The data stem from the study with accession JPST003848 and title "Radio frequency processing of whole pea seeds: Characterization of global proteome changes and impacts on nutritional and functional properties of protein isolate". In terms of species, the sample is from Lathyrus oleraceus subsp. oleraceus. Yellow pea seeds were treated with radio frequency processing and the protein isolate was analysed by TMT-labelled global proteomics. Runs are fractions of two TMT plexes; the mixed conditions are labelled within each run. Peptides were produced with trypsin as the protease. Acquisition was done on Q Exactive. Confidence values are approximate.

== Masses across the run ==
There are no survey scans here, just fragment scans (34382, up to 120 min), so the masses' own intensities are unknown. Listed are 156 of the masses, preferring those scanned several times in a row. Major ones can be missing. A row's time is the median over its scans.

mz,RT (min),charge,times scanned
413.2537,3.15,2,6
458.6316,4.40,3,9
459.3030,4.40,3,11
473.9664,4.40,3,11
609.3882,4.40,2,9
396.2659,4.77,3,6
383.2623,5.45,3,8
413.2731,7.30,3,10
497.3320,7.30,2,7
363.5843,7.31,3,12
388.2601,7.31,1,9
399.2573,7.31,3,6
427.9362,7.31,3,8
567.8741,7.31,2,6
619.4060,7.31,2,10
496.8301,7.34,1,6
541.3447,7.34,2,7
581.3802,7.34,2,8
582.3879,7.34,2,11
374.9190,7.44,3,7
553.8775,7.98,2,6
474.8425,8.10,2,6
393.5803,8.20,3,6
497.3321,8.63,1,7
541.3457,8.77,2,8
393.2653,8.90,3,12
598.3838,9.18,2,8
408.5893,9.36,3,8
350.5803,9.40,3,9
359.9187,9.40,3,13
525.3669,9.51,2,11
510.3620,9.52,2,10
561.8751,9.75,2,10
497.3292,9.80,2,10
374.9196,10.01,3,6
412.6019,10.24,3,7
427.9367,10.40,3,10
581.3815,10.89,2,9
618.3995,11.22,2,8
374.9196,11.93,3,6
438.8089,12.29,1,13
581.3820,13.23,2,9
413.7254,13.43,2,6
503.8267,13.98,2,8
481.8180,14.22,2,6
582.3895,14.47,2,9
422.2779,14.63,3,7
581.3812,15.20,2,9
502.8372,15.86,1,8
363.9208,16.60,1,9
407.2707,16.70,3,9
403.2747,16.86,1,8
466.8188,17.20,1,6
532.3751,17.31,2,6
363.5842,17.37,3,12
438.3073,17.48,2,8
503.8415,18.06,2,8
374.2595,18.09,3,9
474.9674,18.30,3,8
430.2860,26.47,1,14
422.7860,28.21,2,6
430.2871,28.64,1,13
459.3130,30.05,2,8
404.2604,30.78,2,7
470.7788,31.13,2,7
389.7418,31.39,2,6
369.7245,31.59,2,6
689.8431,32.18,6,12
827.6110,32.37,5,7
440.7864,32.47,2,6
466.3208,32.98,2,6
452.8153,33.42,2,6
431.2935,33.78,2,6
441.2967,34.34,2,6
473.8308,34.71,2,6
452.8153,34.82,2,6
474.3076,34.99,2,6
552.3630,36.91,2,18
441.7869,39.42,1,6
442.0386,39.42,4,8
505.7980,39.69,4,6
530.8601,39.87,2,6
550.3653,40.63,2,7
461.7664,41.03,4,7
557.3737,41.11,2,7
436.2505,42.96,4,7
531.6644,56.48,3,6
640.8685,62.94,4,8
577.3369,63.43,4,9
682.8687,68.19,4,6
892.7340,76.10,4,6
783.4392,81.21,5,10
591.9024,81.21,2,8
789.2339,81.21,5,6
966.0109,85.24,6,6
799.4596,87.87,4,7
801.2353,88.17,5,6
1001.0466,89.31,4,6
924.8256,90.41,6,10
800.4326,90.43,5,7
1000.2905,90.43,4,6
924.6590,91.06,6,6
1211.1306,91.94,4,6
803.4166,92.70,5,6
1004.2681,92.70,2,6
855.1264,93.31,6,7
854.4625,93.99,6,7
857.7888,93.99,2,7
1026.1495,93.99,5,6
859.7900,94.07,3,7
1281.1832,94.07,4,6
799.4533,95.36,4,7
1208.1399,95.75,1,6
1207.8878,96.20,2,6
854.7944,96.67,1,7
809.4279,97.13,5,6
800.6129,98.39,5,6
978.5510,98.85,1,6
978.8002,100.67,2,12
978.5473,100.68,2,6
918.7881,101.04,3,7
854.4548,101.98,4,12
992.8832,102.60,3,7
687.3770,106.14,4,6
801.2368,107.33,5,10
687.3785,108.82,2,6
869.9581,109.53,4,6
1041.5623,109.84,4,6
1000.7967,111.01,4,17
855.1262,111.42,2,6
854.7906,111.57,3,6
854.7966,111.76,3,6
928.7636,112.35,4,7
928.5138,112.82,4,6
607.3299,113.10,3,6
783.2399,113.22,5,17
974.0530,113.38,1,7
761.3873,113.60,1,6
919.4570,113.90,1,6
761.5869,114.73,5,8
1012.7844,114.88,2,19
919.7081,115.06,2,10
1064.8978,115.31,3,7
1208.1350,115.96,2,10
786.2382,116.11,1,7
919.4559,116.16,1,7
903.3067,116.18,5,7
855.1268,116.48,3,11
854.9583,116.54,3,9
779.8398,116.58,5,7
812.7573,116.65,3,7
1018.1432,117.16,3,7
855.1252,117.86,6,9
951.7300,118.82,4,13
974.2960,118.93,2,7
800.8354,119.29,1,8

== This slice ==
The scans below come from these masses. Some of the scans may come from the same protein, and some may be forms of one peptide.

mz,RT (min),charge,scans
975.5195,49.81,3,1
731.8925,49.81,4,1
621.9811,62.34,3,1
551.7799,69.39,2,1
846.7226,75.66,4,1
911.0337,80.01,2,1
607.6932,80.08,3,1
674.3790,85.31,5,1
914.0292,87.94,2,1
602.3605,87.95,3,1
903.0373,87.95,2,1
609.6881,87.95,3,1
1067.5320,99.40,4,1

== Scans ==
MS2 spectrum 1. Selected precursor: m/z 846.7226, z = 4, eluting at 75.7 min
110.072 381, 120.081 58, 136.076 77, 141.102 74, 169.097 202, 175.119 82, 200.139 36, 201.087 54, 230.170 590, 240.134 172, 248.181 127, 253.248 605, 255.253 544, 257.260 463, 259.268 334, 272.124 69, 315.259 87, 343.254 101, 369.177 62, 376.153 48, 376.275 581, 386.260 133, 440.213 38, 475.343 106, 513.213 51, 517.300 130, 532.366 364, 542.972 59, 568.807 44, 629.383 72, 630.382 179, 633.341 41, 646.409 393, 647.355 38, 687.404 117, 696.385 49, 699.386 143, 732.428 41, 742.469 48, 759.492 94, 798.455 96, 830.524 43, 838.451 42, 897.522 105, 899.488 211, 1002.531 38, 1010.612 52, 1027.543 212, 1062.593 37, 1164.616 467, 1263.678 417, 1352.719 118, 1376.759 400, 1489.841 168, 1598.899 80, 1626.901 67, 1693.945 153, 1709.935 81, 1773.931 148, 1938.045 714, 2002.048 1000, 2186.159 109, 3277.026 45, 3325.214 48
Explained peaks: 376.275 = y1; 475.343 = y2; 532.366 = y3; 646.409 = y4; 759.492 = y5; 830.524 = y6; 386.260 = b2; 517.300 = b3; 630.382 = b4; 687.404 = b5; 899.488 = b7; 1027.543 = b8; 1263.678 = b10; 1376.759 = b11; 1489.841 = b12; 1626.901 = b13; 542.972 = b13^3; 1773.931 = b14; 2002.048 = b16; 2186.159 = b18; 629.383 = y4-NH3; 742.469 = y5-NH3; 1709.935 = b14-CH4SO; 1938.045 = b16-CH4SO; 1598.899 = a13; 141.102 = int AP-CO; 169.097 = int AP; 201.087 = int AE; 240.134 = int APA; 272.124 = int AAE; 369.177 = int PAAE; 376.153 = int M[Oxidation]LD; 440.213 = int PAAEA; 513.213 = int HM[Oxidation]LD; 110.072 = imm. H; 230.170 = whole tag
Call: [TMT6plex]-GVMLGPDQHVILHM[Oxidation]LDIAPAAEALNGVK[TMT6plex] (99%)
From: Malate dehydrogenase (KIW84_063608, A0A9D5A7Y5)

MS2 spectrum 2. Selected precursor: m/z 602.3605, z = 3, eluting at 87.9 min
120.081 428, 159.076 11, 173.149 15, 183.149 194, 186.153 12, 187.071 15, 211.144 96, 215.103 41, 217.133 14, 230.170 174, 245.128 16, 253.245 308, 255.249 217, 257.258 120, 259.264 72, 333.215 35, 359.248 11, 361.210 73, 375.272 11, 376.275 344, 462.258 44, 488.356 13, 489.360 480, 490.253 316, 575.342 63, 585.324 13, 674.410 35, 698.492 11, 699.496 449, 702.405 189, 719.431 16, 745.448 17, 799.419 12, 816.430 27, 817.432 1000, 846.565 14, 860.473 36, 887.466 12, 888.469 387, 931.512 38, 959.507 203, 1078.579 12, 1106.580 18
Explained peaks: 376.275 = y1; 489.360 = y2; 699.496 = y4; 846.565 = y5; 361.210 = b1; 490.253 = b2; 702.405 = b4; 817.432 = b5; 888.469 = b6; 959.507 = b7; 1106.580 = b8; 359.248 = y1-NH3; 585.324 = b3-H2O; 799.419 = b5-H2O; 333.215 = a1; 462.258 = a2; 575.342 = a3; 674.410 = a4; 860.473 = a6; 931.512 = a7; 1078.579 = a8; 159.076 = int DA-CO; 183.149 = int PL-CO; 187.071 = int DA; 211.144 = int PL; 215.103 = int VD; 217.133 = int FP-CO; 245.128 = int FP; 120.081 = imm. F; 230.170 = whole tag
Call: [TMT6plex]-MELVDAAFPLLK[TMT6plex] (99%)
From: Malate dehydrogenase (KIW84_063608, A0A9D5A7Y5)

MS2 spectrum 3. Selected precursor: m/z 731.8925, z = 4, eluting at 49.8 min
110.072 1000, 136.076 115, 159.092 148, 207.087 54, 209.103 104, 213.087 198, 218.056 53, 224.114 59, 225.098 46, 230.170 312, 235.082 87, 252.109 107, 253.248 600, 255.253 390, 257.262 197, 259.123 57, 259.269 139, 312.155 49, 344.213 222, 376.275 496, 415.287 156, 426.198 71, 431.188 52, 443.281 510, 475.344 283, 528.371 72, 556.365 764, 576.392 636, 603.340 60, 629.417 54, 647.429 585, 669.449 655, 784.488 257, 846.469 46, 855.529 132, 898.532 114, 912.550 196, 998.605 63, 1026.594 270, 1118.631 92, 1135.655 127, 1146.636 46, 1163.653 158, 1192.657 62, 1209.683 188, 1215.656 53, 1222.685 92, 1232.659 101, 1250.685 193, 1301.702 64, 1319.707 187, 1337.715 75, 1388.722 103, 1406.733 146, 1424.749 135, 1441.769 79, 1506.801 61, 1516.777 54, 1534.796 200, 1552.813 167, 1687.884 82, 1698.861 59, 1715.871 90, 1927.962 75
Explained peaks: 376.275 = y1; 475.344 = y2; 576.392 = y3; 647.429 = y4; 784.488 = y5; 898.532 = y6; 1209.683 = y9; 344.213 = b1; 443.281 = b2; 556.365 = b3; 669.449 = b4; 855.529 = b5; 912.550 = b6; 1026.594 = b7; 1163.653 = b8; 1250.685 = b9; 1337.715 = b10; 1424.749 = b11; 1552.813 = b12; 1715.871 = b13; 1927.962 = b15; 629.417 = y4-H2O; 1192.657 = y9-NH3; 1146.636 = b8-NH3; 1319.707 = b10-H2O; 1406.733 = b11-H2O; 1534.796 = b12-H2O; 415.287 = a2; 528.371 = a3; 998.605 = a7; 1135.655 = a8; 1222.685 = a9; 1687.884 = a13; 207.087 = int HS-H2O; 209.103 = int HA; 213.087 = int PD; 224.114 = int NH-CO; 225.098 = int HS; 252.109 = int NH; 312.155 = int PDV; 426.198 = int PDVN; 110.072 = imm. H; 136.076 = imm. Y; 159.092 = imm. W; 230.170 = whole tag
Call: [TMT6plex]-NVIIWGNHSSSQYPDVNHATVK[TMT6plex] (99%)
From: Malate dehydrogenase (KIW84_063608, A0A9D5A7Y5)

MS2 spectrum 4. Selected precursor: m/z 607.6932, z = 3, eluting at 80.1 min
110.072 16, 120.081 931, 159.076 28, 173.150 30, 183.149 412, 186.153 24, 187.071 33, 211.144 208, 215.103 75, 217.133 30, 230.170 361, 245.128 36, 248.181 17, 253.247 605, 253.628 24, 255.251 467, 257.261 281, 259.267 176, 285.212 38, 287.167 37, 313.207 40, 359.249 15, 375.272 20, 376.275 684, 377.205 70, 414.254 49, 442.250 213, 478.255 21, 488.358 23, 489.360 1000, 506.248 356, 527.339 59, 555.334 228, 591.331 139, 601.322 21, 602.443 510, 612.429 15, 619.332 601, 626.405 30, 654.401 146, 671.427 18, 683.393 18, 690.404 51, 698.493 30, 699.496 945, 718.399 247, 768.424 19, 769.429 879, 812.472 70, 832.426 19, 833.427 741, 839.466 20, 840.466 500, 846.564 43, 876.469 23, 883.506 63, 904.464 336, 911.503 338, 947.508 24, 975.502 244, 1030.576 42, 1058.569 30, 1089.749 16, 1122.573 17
Relative to scan 2, this peptide measures about 16.00 Da heavier. Recurring here: scan 2's y1, y2, y4 and y5. Shifted by that mass: that scan's b1 to 377.205, b2 to 506.248, b4 to 718.399, b5 to 833.427, b6 to 904.464.
Explained peaks: 376.275 = y1; 489.360 = y2; 602.443 = y3; 699.496 = y4; 846.564 = y5; 377.205 = b1; 506.248 = b2; 619.332 = b3; 718.399 = b4; 833.427 = b5; 904.464 = b6; 975.502 = b7; 1122.573 = b8; 359.249 = y1-NH3; 442.250 = b2-CH4SO; 555.334 = b3-CH4SO; 601.322 = b3-H2O; 654.401 = b4-CH4SO; 769.429 = b5-CH4SO; 840.466 = b6-CH4SO; 911.503 = b7-CH4SO; 1058.569 = b8-CH4SO; 478.255 = a2; 591.331 = a3; 690.404 = a4; 876.469 = a6; 947.508 = a7; 159.076 = int DA-CO; 183.149 = int PL-CO; 187.071 = int DA; 211.144 = int PL; 215.103 = int VD; 217.133 = int FP-CO; 245.128 = int FP; 120.081 = imm. F; 230.170 = whole tag
Call: [TMT6plex]-M[Oxidation]ELVDAAFPLLK[TMT6plex] (99%)
From: Malate dehydrogenase (KIW84_063608, A0A9D5A7Y5)

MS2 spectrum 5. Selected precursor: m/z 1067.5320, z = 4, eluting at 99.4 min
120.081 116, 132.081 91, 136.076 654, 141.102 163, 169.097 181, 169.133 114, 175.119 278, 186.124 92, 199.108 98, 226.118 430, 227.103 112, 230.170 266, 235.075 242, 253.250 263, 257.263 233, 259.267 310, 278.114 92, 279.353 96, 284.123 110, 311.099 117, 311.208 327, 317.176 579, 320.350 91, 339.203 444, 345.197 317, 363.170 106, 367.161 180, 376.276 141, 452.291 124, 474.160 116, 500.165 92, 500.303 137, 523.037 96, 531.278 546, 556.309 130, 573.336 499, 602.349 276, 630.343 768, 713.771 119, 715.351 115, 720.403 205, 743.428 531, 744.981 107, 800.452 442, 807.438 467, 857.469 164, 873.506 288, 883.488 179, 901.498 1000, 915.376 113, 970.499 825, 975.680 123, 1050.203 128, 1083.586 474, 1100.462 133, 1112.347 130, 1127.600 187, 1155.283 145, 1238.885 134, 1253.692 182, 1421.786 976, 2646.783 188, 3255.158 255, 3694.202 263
Explained peaks: 175.119 = y1; 573.336 = y5; 720.403 = y6; 807.438 = y7; 970.499 = y8; 1083.586 = y9; 1253.692 = y11; 1421.786 = y13; 345.197 = b1; 531.278 = b2; 630.343 = b3; 743.428 = b4; 800.452 = b5; 901.498 = b6; 1127.600 = b8; 556.309 = y5-NH3; 883.488 = b6-H2O; 602.349 = a3; 873.506 = a6; 141.102 = int PA-CO; 169.097 = int PA; 199.108 = int TP; 226.118 = int PAG; 227.103 = int PE; 235.075 = int SM[Oxidation]; 278.114 = int YN; 284.123 = int PEG; 339.203 = int PAGL; 452.291 = int PAGLI; 120.081 = imm. F; 136.076 = imm. Y; 230.170 = whole tag
Call: [TMT6plex]-DWVLGTPEGTWVSM[Oxidation]GVYSDGSYNVPAGLIYSFPVTTR (90%)
From: Malate dehydrogenase (KIW84_063608, A0A9D5A7Y5)

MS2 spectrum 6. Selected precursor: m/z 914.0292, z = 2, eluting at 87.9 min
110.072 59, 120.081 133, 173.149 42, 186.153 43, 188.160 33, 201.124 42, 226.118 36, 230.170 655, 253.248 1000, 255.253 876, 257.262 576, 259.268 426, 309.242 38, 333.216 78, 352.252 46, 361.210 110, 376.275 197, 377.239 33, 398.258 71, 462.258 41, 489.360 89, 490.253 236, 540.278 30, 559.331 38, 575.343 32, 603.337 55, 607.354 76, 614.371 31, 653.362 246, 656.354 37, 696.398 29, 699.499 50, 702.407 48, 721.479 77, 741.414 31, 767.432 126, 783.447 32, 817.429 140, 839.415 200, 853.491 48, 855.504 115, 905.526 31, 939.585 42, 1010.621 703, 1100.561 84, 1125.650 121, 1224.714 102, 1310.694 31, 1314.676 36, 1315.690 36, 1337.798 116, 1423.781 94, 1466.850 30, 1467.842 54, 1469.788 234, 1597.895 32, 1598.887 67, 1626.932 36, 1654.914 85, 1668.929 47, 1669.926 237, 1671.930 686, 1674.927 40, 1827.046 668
Explained peaks: no ion series assigned
Call: unknown

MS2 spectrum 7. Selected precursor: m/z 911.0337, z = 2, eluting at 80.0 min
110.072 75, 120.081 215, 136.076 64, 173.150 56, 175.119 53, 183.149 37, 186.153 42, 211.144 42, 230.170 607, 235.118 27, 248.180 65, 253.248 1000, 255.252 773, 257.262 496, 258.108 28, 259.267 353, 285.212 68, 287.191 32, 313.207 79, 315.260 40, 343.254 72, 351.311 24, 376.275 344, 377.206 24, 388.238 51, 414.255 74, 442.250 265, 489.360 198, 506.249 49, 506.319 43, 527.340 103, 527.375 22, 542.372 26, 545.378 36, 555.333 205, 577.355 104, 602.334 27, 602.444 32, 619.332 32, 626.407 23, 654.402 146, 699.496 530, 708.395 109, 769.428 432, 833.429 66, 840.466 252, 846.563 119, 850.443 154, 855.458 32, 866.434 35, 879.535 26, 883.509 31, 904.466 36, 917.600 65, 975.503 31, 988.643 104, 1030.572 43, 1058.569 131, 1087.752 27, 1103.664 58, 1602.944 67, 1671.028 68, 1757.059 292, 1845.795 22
Same neutral mass as scan 4, at another charge and at about the same time. Recurring here: scan 4's b5, b6, b7, y1, y2, y3, y4 and y5.
Explained peaks: 376.275 = y1; 489.360 = y2; 602.444 = y3; 699.496 = y4; 846.563 = y5; 917.600 = y6; 988.643 = y7; 1103.664 = y8; 377.206 = b1; 506.249 = b2; 619.332 = b3; 833.429 = b5; 904.466 = b6; 975.503 = b7; 442.250 = b2-CH4SO; 555.333 = b3-CH4SO; 654.402 = b4-CH4SO; 769.428 = b5-CH4SO; 840.466 = b6-CH4SO; 1058.569 = b8-CH4SO; 258.108 = int DAA; 120.081 = imm. F; 230.170 = whole tag
Call: [TMT6plex]-M[Oxidation]ELVDAAFPLLK[TMT6plex] (99%)
From: Malate dehydrogenase (KIW84_063608, A0A9D5A7Y5)

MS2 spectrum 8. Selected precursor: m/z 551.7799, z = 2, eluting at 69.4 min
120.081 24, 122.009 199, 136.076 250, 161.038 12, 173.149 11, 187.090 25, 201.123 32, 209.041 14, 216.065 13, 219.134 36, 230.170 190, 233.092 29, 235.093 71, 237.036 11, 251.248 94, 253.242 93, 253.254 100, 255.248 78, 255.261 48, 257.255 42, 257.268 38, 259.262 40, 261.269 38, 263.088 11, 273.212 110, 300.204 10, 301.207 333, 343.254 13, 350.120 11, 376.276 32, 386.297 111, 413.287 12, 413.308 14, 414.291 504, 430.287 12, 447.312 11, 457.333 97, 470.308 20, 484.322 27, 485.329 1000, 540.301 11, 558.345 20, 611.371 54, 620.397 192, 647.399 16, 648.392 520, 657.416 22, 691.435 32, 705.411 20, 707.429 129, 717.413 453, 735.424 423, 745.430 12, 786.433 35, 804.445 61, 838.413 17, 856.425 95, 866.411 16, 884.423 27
Explained peaks: 219.134 = y2; 301.207 = b1; 414.291 = b2; 485.329 = b3; 648.392 = b4; 735.424 = b5; 884.423 = b6; 201.123 = y2-H2O; 350.120 = y3-H2O; 717.413 = b5-H2O; 866.411 = b6-H2O; 273.212 = a1; 386.297 = a2; 457.333 = a3; 620.397 = a4; 707.429 = a5; 856.425 = a6; 209.041 = int SC[+45.9877]-CO; 235.093 = int C[+45.9877]L-CO; 237.036 = int SC[+45.9877]; 263.088 = int C[+45.9877]L; 136.076 = imm. Y; 230.170 = whole tag
Call: [+229.1629]-ALAYSC[+45.9877]LS (90%)
From: Malate dehydrogenase (KIW84_063608, A0A9D5A7Y5)

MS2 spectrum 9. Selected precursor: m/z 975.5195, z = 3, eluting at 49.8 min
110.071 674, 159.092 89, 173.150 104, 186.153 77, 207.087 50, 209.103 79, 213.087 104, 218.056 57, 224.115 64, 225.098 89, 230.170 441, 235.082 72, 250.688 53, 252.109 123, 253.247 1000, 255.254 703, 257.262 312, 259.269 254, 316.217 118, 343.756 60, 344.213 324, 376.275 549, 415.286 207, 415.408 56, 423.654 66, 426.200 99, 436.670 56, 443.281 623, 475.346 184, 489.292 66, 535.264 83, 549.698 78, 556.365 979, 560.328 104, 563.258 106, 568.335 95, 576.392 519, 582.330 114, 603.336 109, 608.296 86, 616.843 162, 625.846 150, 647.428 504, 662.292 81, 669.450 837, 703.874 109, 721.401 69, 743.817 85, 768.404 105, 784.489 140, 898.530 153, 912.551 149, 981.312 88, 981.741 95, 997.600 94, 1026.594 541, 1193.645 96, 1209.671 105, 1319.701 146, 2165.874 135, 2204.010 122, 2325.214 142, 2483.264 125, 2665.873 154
The same neutral mass as scan 3, in a different charge state and at about the same time. Recurring here: that scan's b7, y1, y2, y3, y4, y5, y6 and y9.
Explained peaks: 376.275 = y1; 475.346 = y2; 576.392 = y3; 647.428 = y4; 784.489 = y5; 898.530 = y6; 997.600 = y7; 1209.671 = y9; 344.213 = b1; 443.281 = b2; 556.365 = b3; 669.450 = b4; 912.551 = b6; 1026.594 = b7; 582.330 = b8^2; 625.846 = b9^2; 616.843 = b9-H2O^2; 1319.701 = b10-H2O; 703.874 = b11-H2O^2; 316.217 = a1; 415.286 = a2; 207.087 = int HS-H2O; 209.103 = int HA; 213.087 = int PD; 224.115 = int NH-CO; 225.098 = int HS; 252.109 = int NH; 426.200 = int PDVN; 563.258 = int PDVNH; 110.071 = imm. H; 159.092 = imm. W; 230.170 = whole tag
Call: [TMT6plex]-NVIIWGNHSSSQYPDVNHATVK[TMT6plex] (99%)
From: Malate dehydrogenase (KIW84_063608, A0A9D5A7Y5)

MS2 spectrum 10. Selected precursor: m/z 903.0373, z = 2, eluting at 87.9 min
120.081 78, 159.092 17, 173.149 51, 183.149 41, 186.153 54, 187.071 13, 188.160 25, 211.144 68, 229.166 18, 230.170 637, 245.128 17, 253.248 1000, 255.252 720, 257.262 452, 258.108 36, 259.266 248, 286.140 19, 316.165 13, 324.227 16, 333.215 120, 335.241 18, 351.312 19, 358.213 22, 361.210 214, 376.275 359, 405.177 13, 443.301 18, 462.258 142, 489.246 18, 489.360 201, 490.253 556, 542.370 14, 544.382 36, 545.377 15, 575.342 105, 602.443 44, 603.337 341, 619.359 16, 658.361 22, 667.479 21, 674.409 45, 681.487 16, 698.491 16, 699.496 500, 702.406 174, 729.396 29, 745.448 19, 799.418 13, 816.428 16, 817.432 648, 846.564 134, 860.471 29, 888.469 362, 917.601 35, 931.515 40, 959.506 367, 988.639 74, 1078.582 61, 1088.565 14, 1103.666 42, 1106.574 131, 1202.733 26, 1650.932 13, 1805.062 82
The same neutral mass as scan 2, at another charge and at about the same time. The peaks in common include scan 2's b5, b6, b7, b8, y1, y2, y4 and y5.
Explained peaks: 376.275 = y1; 489.360 = y2; 602.443 = y3; 699.496 = y4; 846.564 = y5; 917.601 = y6; 988.639 = y7; 1103.666 = y8; 1202.733 = y9; 361.210 = b1; 490.253 = b2; 603.337 = b3; 702.406 = b4; 817.432 = b5; 888.469 = b6; 959.506 = b7; 1106.574 = b8; 681.487 = y4-H2O; 799.418 = b5-H2O; 1088.565 = b8-H2O; 333.215 = a1; 462.258 = a2; 575.342 = a3; 674.409 = a4; 860.471 = a6; 931.515 = a7; 1078.582 = a8; 1805.062 = p; 183.149 = int PL-CO; 187.071 = int DA; 211.144 = int PL; 245.128 = int FP; 258.108 = int DAA; 286.140 = int VDA; 316.165 = int AFP; 324.227 = int PLL; 358.213 = int FPL; 405.177 = int DAAF; 120.081 = imm. F; 230.170 = whole tag
Call: [TMT6plex]-MELVDAAFPLLK[TMT6plex] (99%)
From: Malate dehydrogenase (KIW84_063608, A0A9D5A7Y5)

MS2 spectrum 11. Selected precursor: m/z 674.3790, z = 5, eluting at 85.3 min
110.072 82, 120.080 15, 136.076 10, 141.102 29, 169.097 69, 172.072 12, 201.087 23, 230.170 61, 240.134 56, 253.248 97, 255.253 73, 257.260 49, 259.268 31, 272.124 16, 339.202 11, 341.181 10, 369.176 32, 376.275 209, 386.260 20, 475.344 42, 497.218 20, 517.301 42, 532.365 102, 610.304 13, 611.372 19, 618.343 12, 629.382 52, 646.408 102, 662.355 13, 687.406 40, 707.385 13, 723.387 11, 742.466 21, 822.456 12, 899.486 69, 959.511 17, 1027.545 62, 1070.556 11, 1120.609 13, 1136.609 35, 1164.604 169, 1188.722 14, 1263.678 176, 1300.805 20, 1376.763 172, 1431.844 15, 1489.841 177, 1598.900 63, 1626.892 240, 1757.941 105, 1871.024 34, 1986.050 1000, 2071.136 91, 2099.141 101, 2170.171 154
Against scan 1, this peptide measures about 16.00 Da lighter. Shared peaks include scan 1's b10, b11, b12, b13, y1, y2, y3 and y4. Shifted by that mass: that scan's b14 to 1757.941, b16 to 1986.050, b18 to 2170.171.
Explained peaks: 376.275 = y1; 475.344 = y2; 532.365 = y3; 646.408 = y4; 386.260 = b2; 517.301 = b3; 687.406 = b5; 899.486 = b7; 1027.545 = b8; 1164.604 = b9; 1263.678 = b10; 1376.763 = b11; 1489.841 = b12; 1626.892 = b13; 1757.941 = b14; 1871.024 = b15; 1986.050 = b16; 2099.141 = b17; 2170.171 = b18; 629.382 = y4-NH3; 742.466 = y5-NH3; 1136.609 = a9; 1598.900 = a13; 2071.136 = a17; 141.102 = int AP-CO; 169.097 = int AP; 172.072 = int NG; 201.087 = int AE; 240.134 = int APA; 272.124 = int AAE; 369.176 = int PAAE; 497.218 = int HMLD; 110.072 = imm. H; 230.170 = whole tag
Call: [TMT6plex]-GVMLGPDQHVILHMLDIAPAAEALNGVK[TMT6plex] (99%)
From: Malate dehydrogenase (KIW84_063608, A0A9D5A7Y5)

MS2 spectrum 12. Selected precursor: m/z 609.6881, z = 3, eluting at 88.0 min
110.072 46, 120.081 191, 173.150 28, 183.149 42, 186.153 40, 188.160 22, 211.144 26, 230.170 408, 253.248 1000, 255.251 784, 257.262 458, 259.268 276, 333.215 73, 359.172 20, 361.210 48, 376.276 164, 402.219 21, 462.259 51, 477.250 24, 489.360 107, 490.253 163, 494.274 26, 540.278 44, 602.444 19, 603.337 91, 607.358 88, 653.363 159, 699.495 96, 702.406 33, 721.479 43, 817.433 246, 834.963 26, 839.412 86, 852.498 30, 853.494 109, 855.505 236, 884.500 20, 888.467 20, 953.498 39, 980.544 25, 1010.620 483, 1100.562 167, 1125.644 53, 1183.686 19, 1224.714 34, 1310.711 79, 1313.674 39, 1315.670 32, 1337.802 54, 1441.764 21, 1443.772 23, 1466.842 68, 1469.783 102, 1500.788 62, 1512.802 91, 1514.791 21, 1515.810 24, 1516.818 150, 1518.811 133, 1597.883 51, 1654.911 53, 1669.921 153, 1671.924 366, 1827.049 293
Explained peaks: no ion series assigned
Call: no reliable match

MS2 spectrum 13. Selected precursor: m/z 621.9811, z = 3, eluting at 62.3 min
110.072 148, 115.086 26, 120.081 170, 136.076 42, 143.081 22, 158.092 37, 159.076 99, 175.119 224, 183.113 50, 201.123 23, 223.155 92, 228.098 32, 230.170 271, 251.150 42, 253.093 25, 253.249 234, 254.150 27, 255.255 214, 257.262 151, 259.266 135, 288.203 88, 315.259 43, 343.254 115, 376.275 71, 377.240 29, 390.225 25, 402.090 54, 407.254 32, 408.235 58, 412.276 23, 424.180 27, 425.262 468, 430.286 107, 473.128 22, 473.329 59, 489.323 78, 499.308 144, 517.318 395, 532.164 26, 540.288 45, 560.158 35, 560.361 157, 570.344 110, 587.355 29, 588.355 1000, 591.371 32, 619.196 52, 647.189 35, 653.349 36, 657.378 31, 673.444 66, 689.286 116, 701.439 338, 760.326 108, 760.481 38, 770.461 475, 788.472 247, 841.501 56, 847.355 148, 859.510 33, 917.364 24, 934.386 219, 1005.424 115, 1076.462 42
Explained peaks: 175.119 = y1; 288.203 = y2; 425.262 = y3; 540.288 = y4; 689.286 = y5; 760.326 = y6; 847.355 = y7; 424.180 = y7^2; 934.386 = y8; 1005.424 = y9; 1076.462 = y10; 343.254 = b1; 430.286 = b2; 517.318 = b3; 588.355 = b4; 701.439 = b5; 788.472 = b6; 859.510 = b7; 158.092 = y1-NH3; 407.254 = y3-H2O; 408.235 = y3-NH3; 917.364 = y8-NH3; 412.276 = b2-H2O; 499.308 = b3-H2O; 570.344 = b4-H2O; 770.461 = b6-H2O; 841.501 = b7-H2O; 315.259 = a1; 489.323 = a3; 560.361 = a4; 673.444 = a5; 760.481 = a6; 115.086 = int AA-CO; 143.081 = int AA; 159.076 = int SA; 183.113 = int LS-H2O; 201.123 = int LS; 223.155 = int HI-CO; 251.150 = int HI; 253.093 = int DH; 402.090 = int C[+45.9877]DH; 473.128 = int AC[+45.9877]DH; 110.072 = imm. H; 230.170 = whole tag
Call: [+229.1629]-LSSALSAASSAC[+45.9877]DHIR (90%)
From: Malate dehydrogenase (KIW84_063608, A0A9D5A7Y5)

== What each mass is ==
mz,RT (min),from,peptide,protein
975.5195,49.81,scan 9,[TMT6plex]-NVIIWGNHSSSQYPDVNHATVK[TMT6plex],Malate dehydrogenase (A0A9D5A7Y5)
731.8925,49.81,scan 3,[TMT6plex]-NVIIWGNHSSSQYPDVNHATVK[TMT6plex],Malate dehydrogenase (A0A9D5A7Y5)
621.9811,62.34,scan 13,[+229.1629]-LSSALSAASSAC[+45.9877]DHIR,Malate dehydrogenase (A0A9D5A7Y5)
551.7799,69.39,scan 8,[+229.1629]-ALAYSC[+45.9877]LS,Malate dehydrogenase (A0A9D5A7Y5)
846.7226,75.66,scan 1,[TMT6plex]-GVMLGPDQHVILHM[Oxidation]LDIAPAAEALNGVK[TMT6plex],Malate dehydrogenase (A0A9D5A7Y5)
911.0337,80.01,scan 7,[TMT6plex]-M[Oxidation]ELVDAAFPLLK[TMT6plex],Malate dehydrogenase (A0A9D5A7Y5)
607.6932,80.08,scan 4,[TMT6plex]-M[Oxidation]ELVDAAFPLLK[TMT6plex],Malate dehydrogenase (A0A9D5A7Y5)
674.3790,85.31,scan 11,[TMT6plex]-GVMLGPDQHVILHMLDIAPAAEALNGVK[TMT6plex],Malate dehydrogenase (A0A9D5A7Y5)
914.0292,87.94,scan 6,unassigned,-
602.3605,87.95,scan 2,[TMT6plex]-MELVDAAFPLLK[TMT6plex],Malate dehydrogenase (A0A9D5A7Y5)
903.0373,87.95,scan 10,[TMT6plex]-MELVDAAFPLLK[TMT6plex],Malate dehydrogenase (A0A9D5A7Y5)
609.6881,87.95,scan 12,unassigned,-
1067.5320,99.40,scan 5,[TMT6plex]-DWVLGTPEGTWVSM[Oxidation]GVYSDGSYNVPAGLIYSFPVTTR,Malate dehydrogenase (A0A9D5A7Y5)

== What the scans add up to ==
- Scans 1, 2, 3, 4, 5, 7, 8, 9, 10, 11 and 13: 6 peptides of Malate dehydrogenase (KIW84_063608, A0A9D5A7Y5). These scans cover residues 28-67, 181-202, 241-293 and 325-332 of its 332 residues.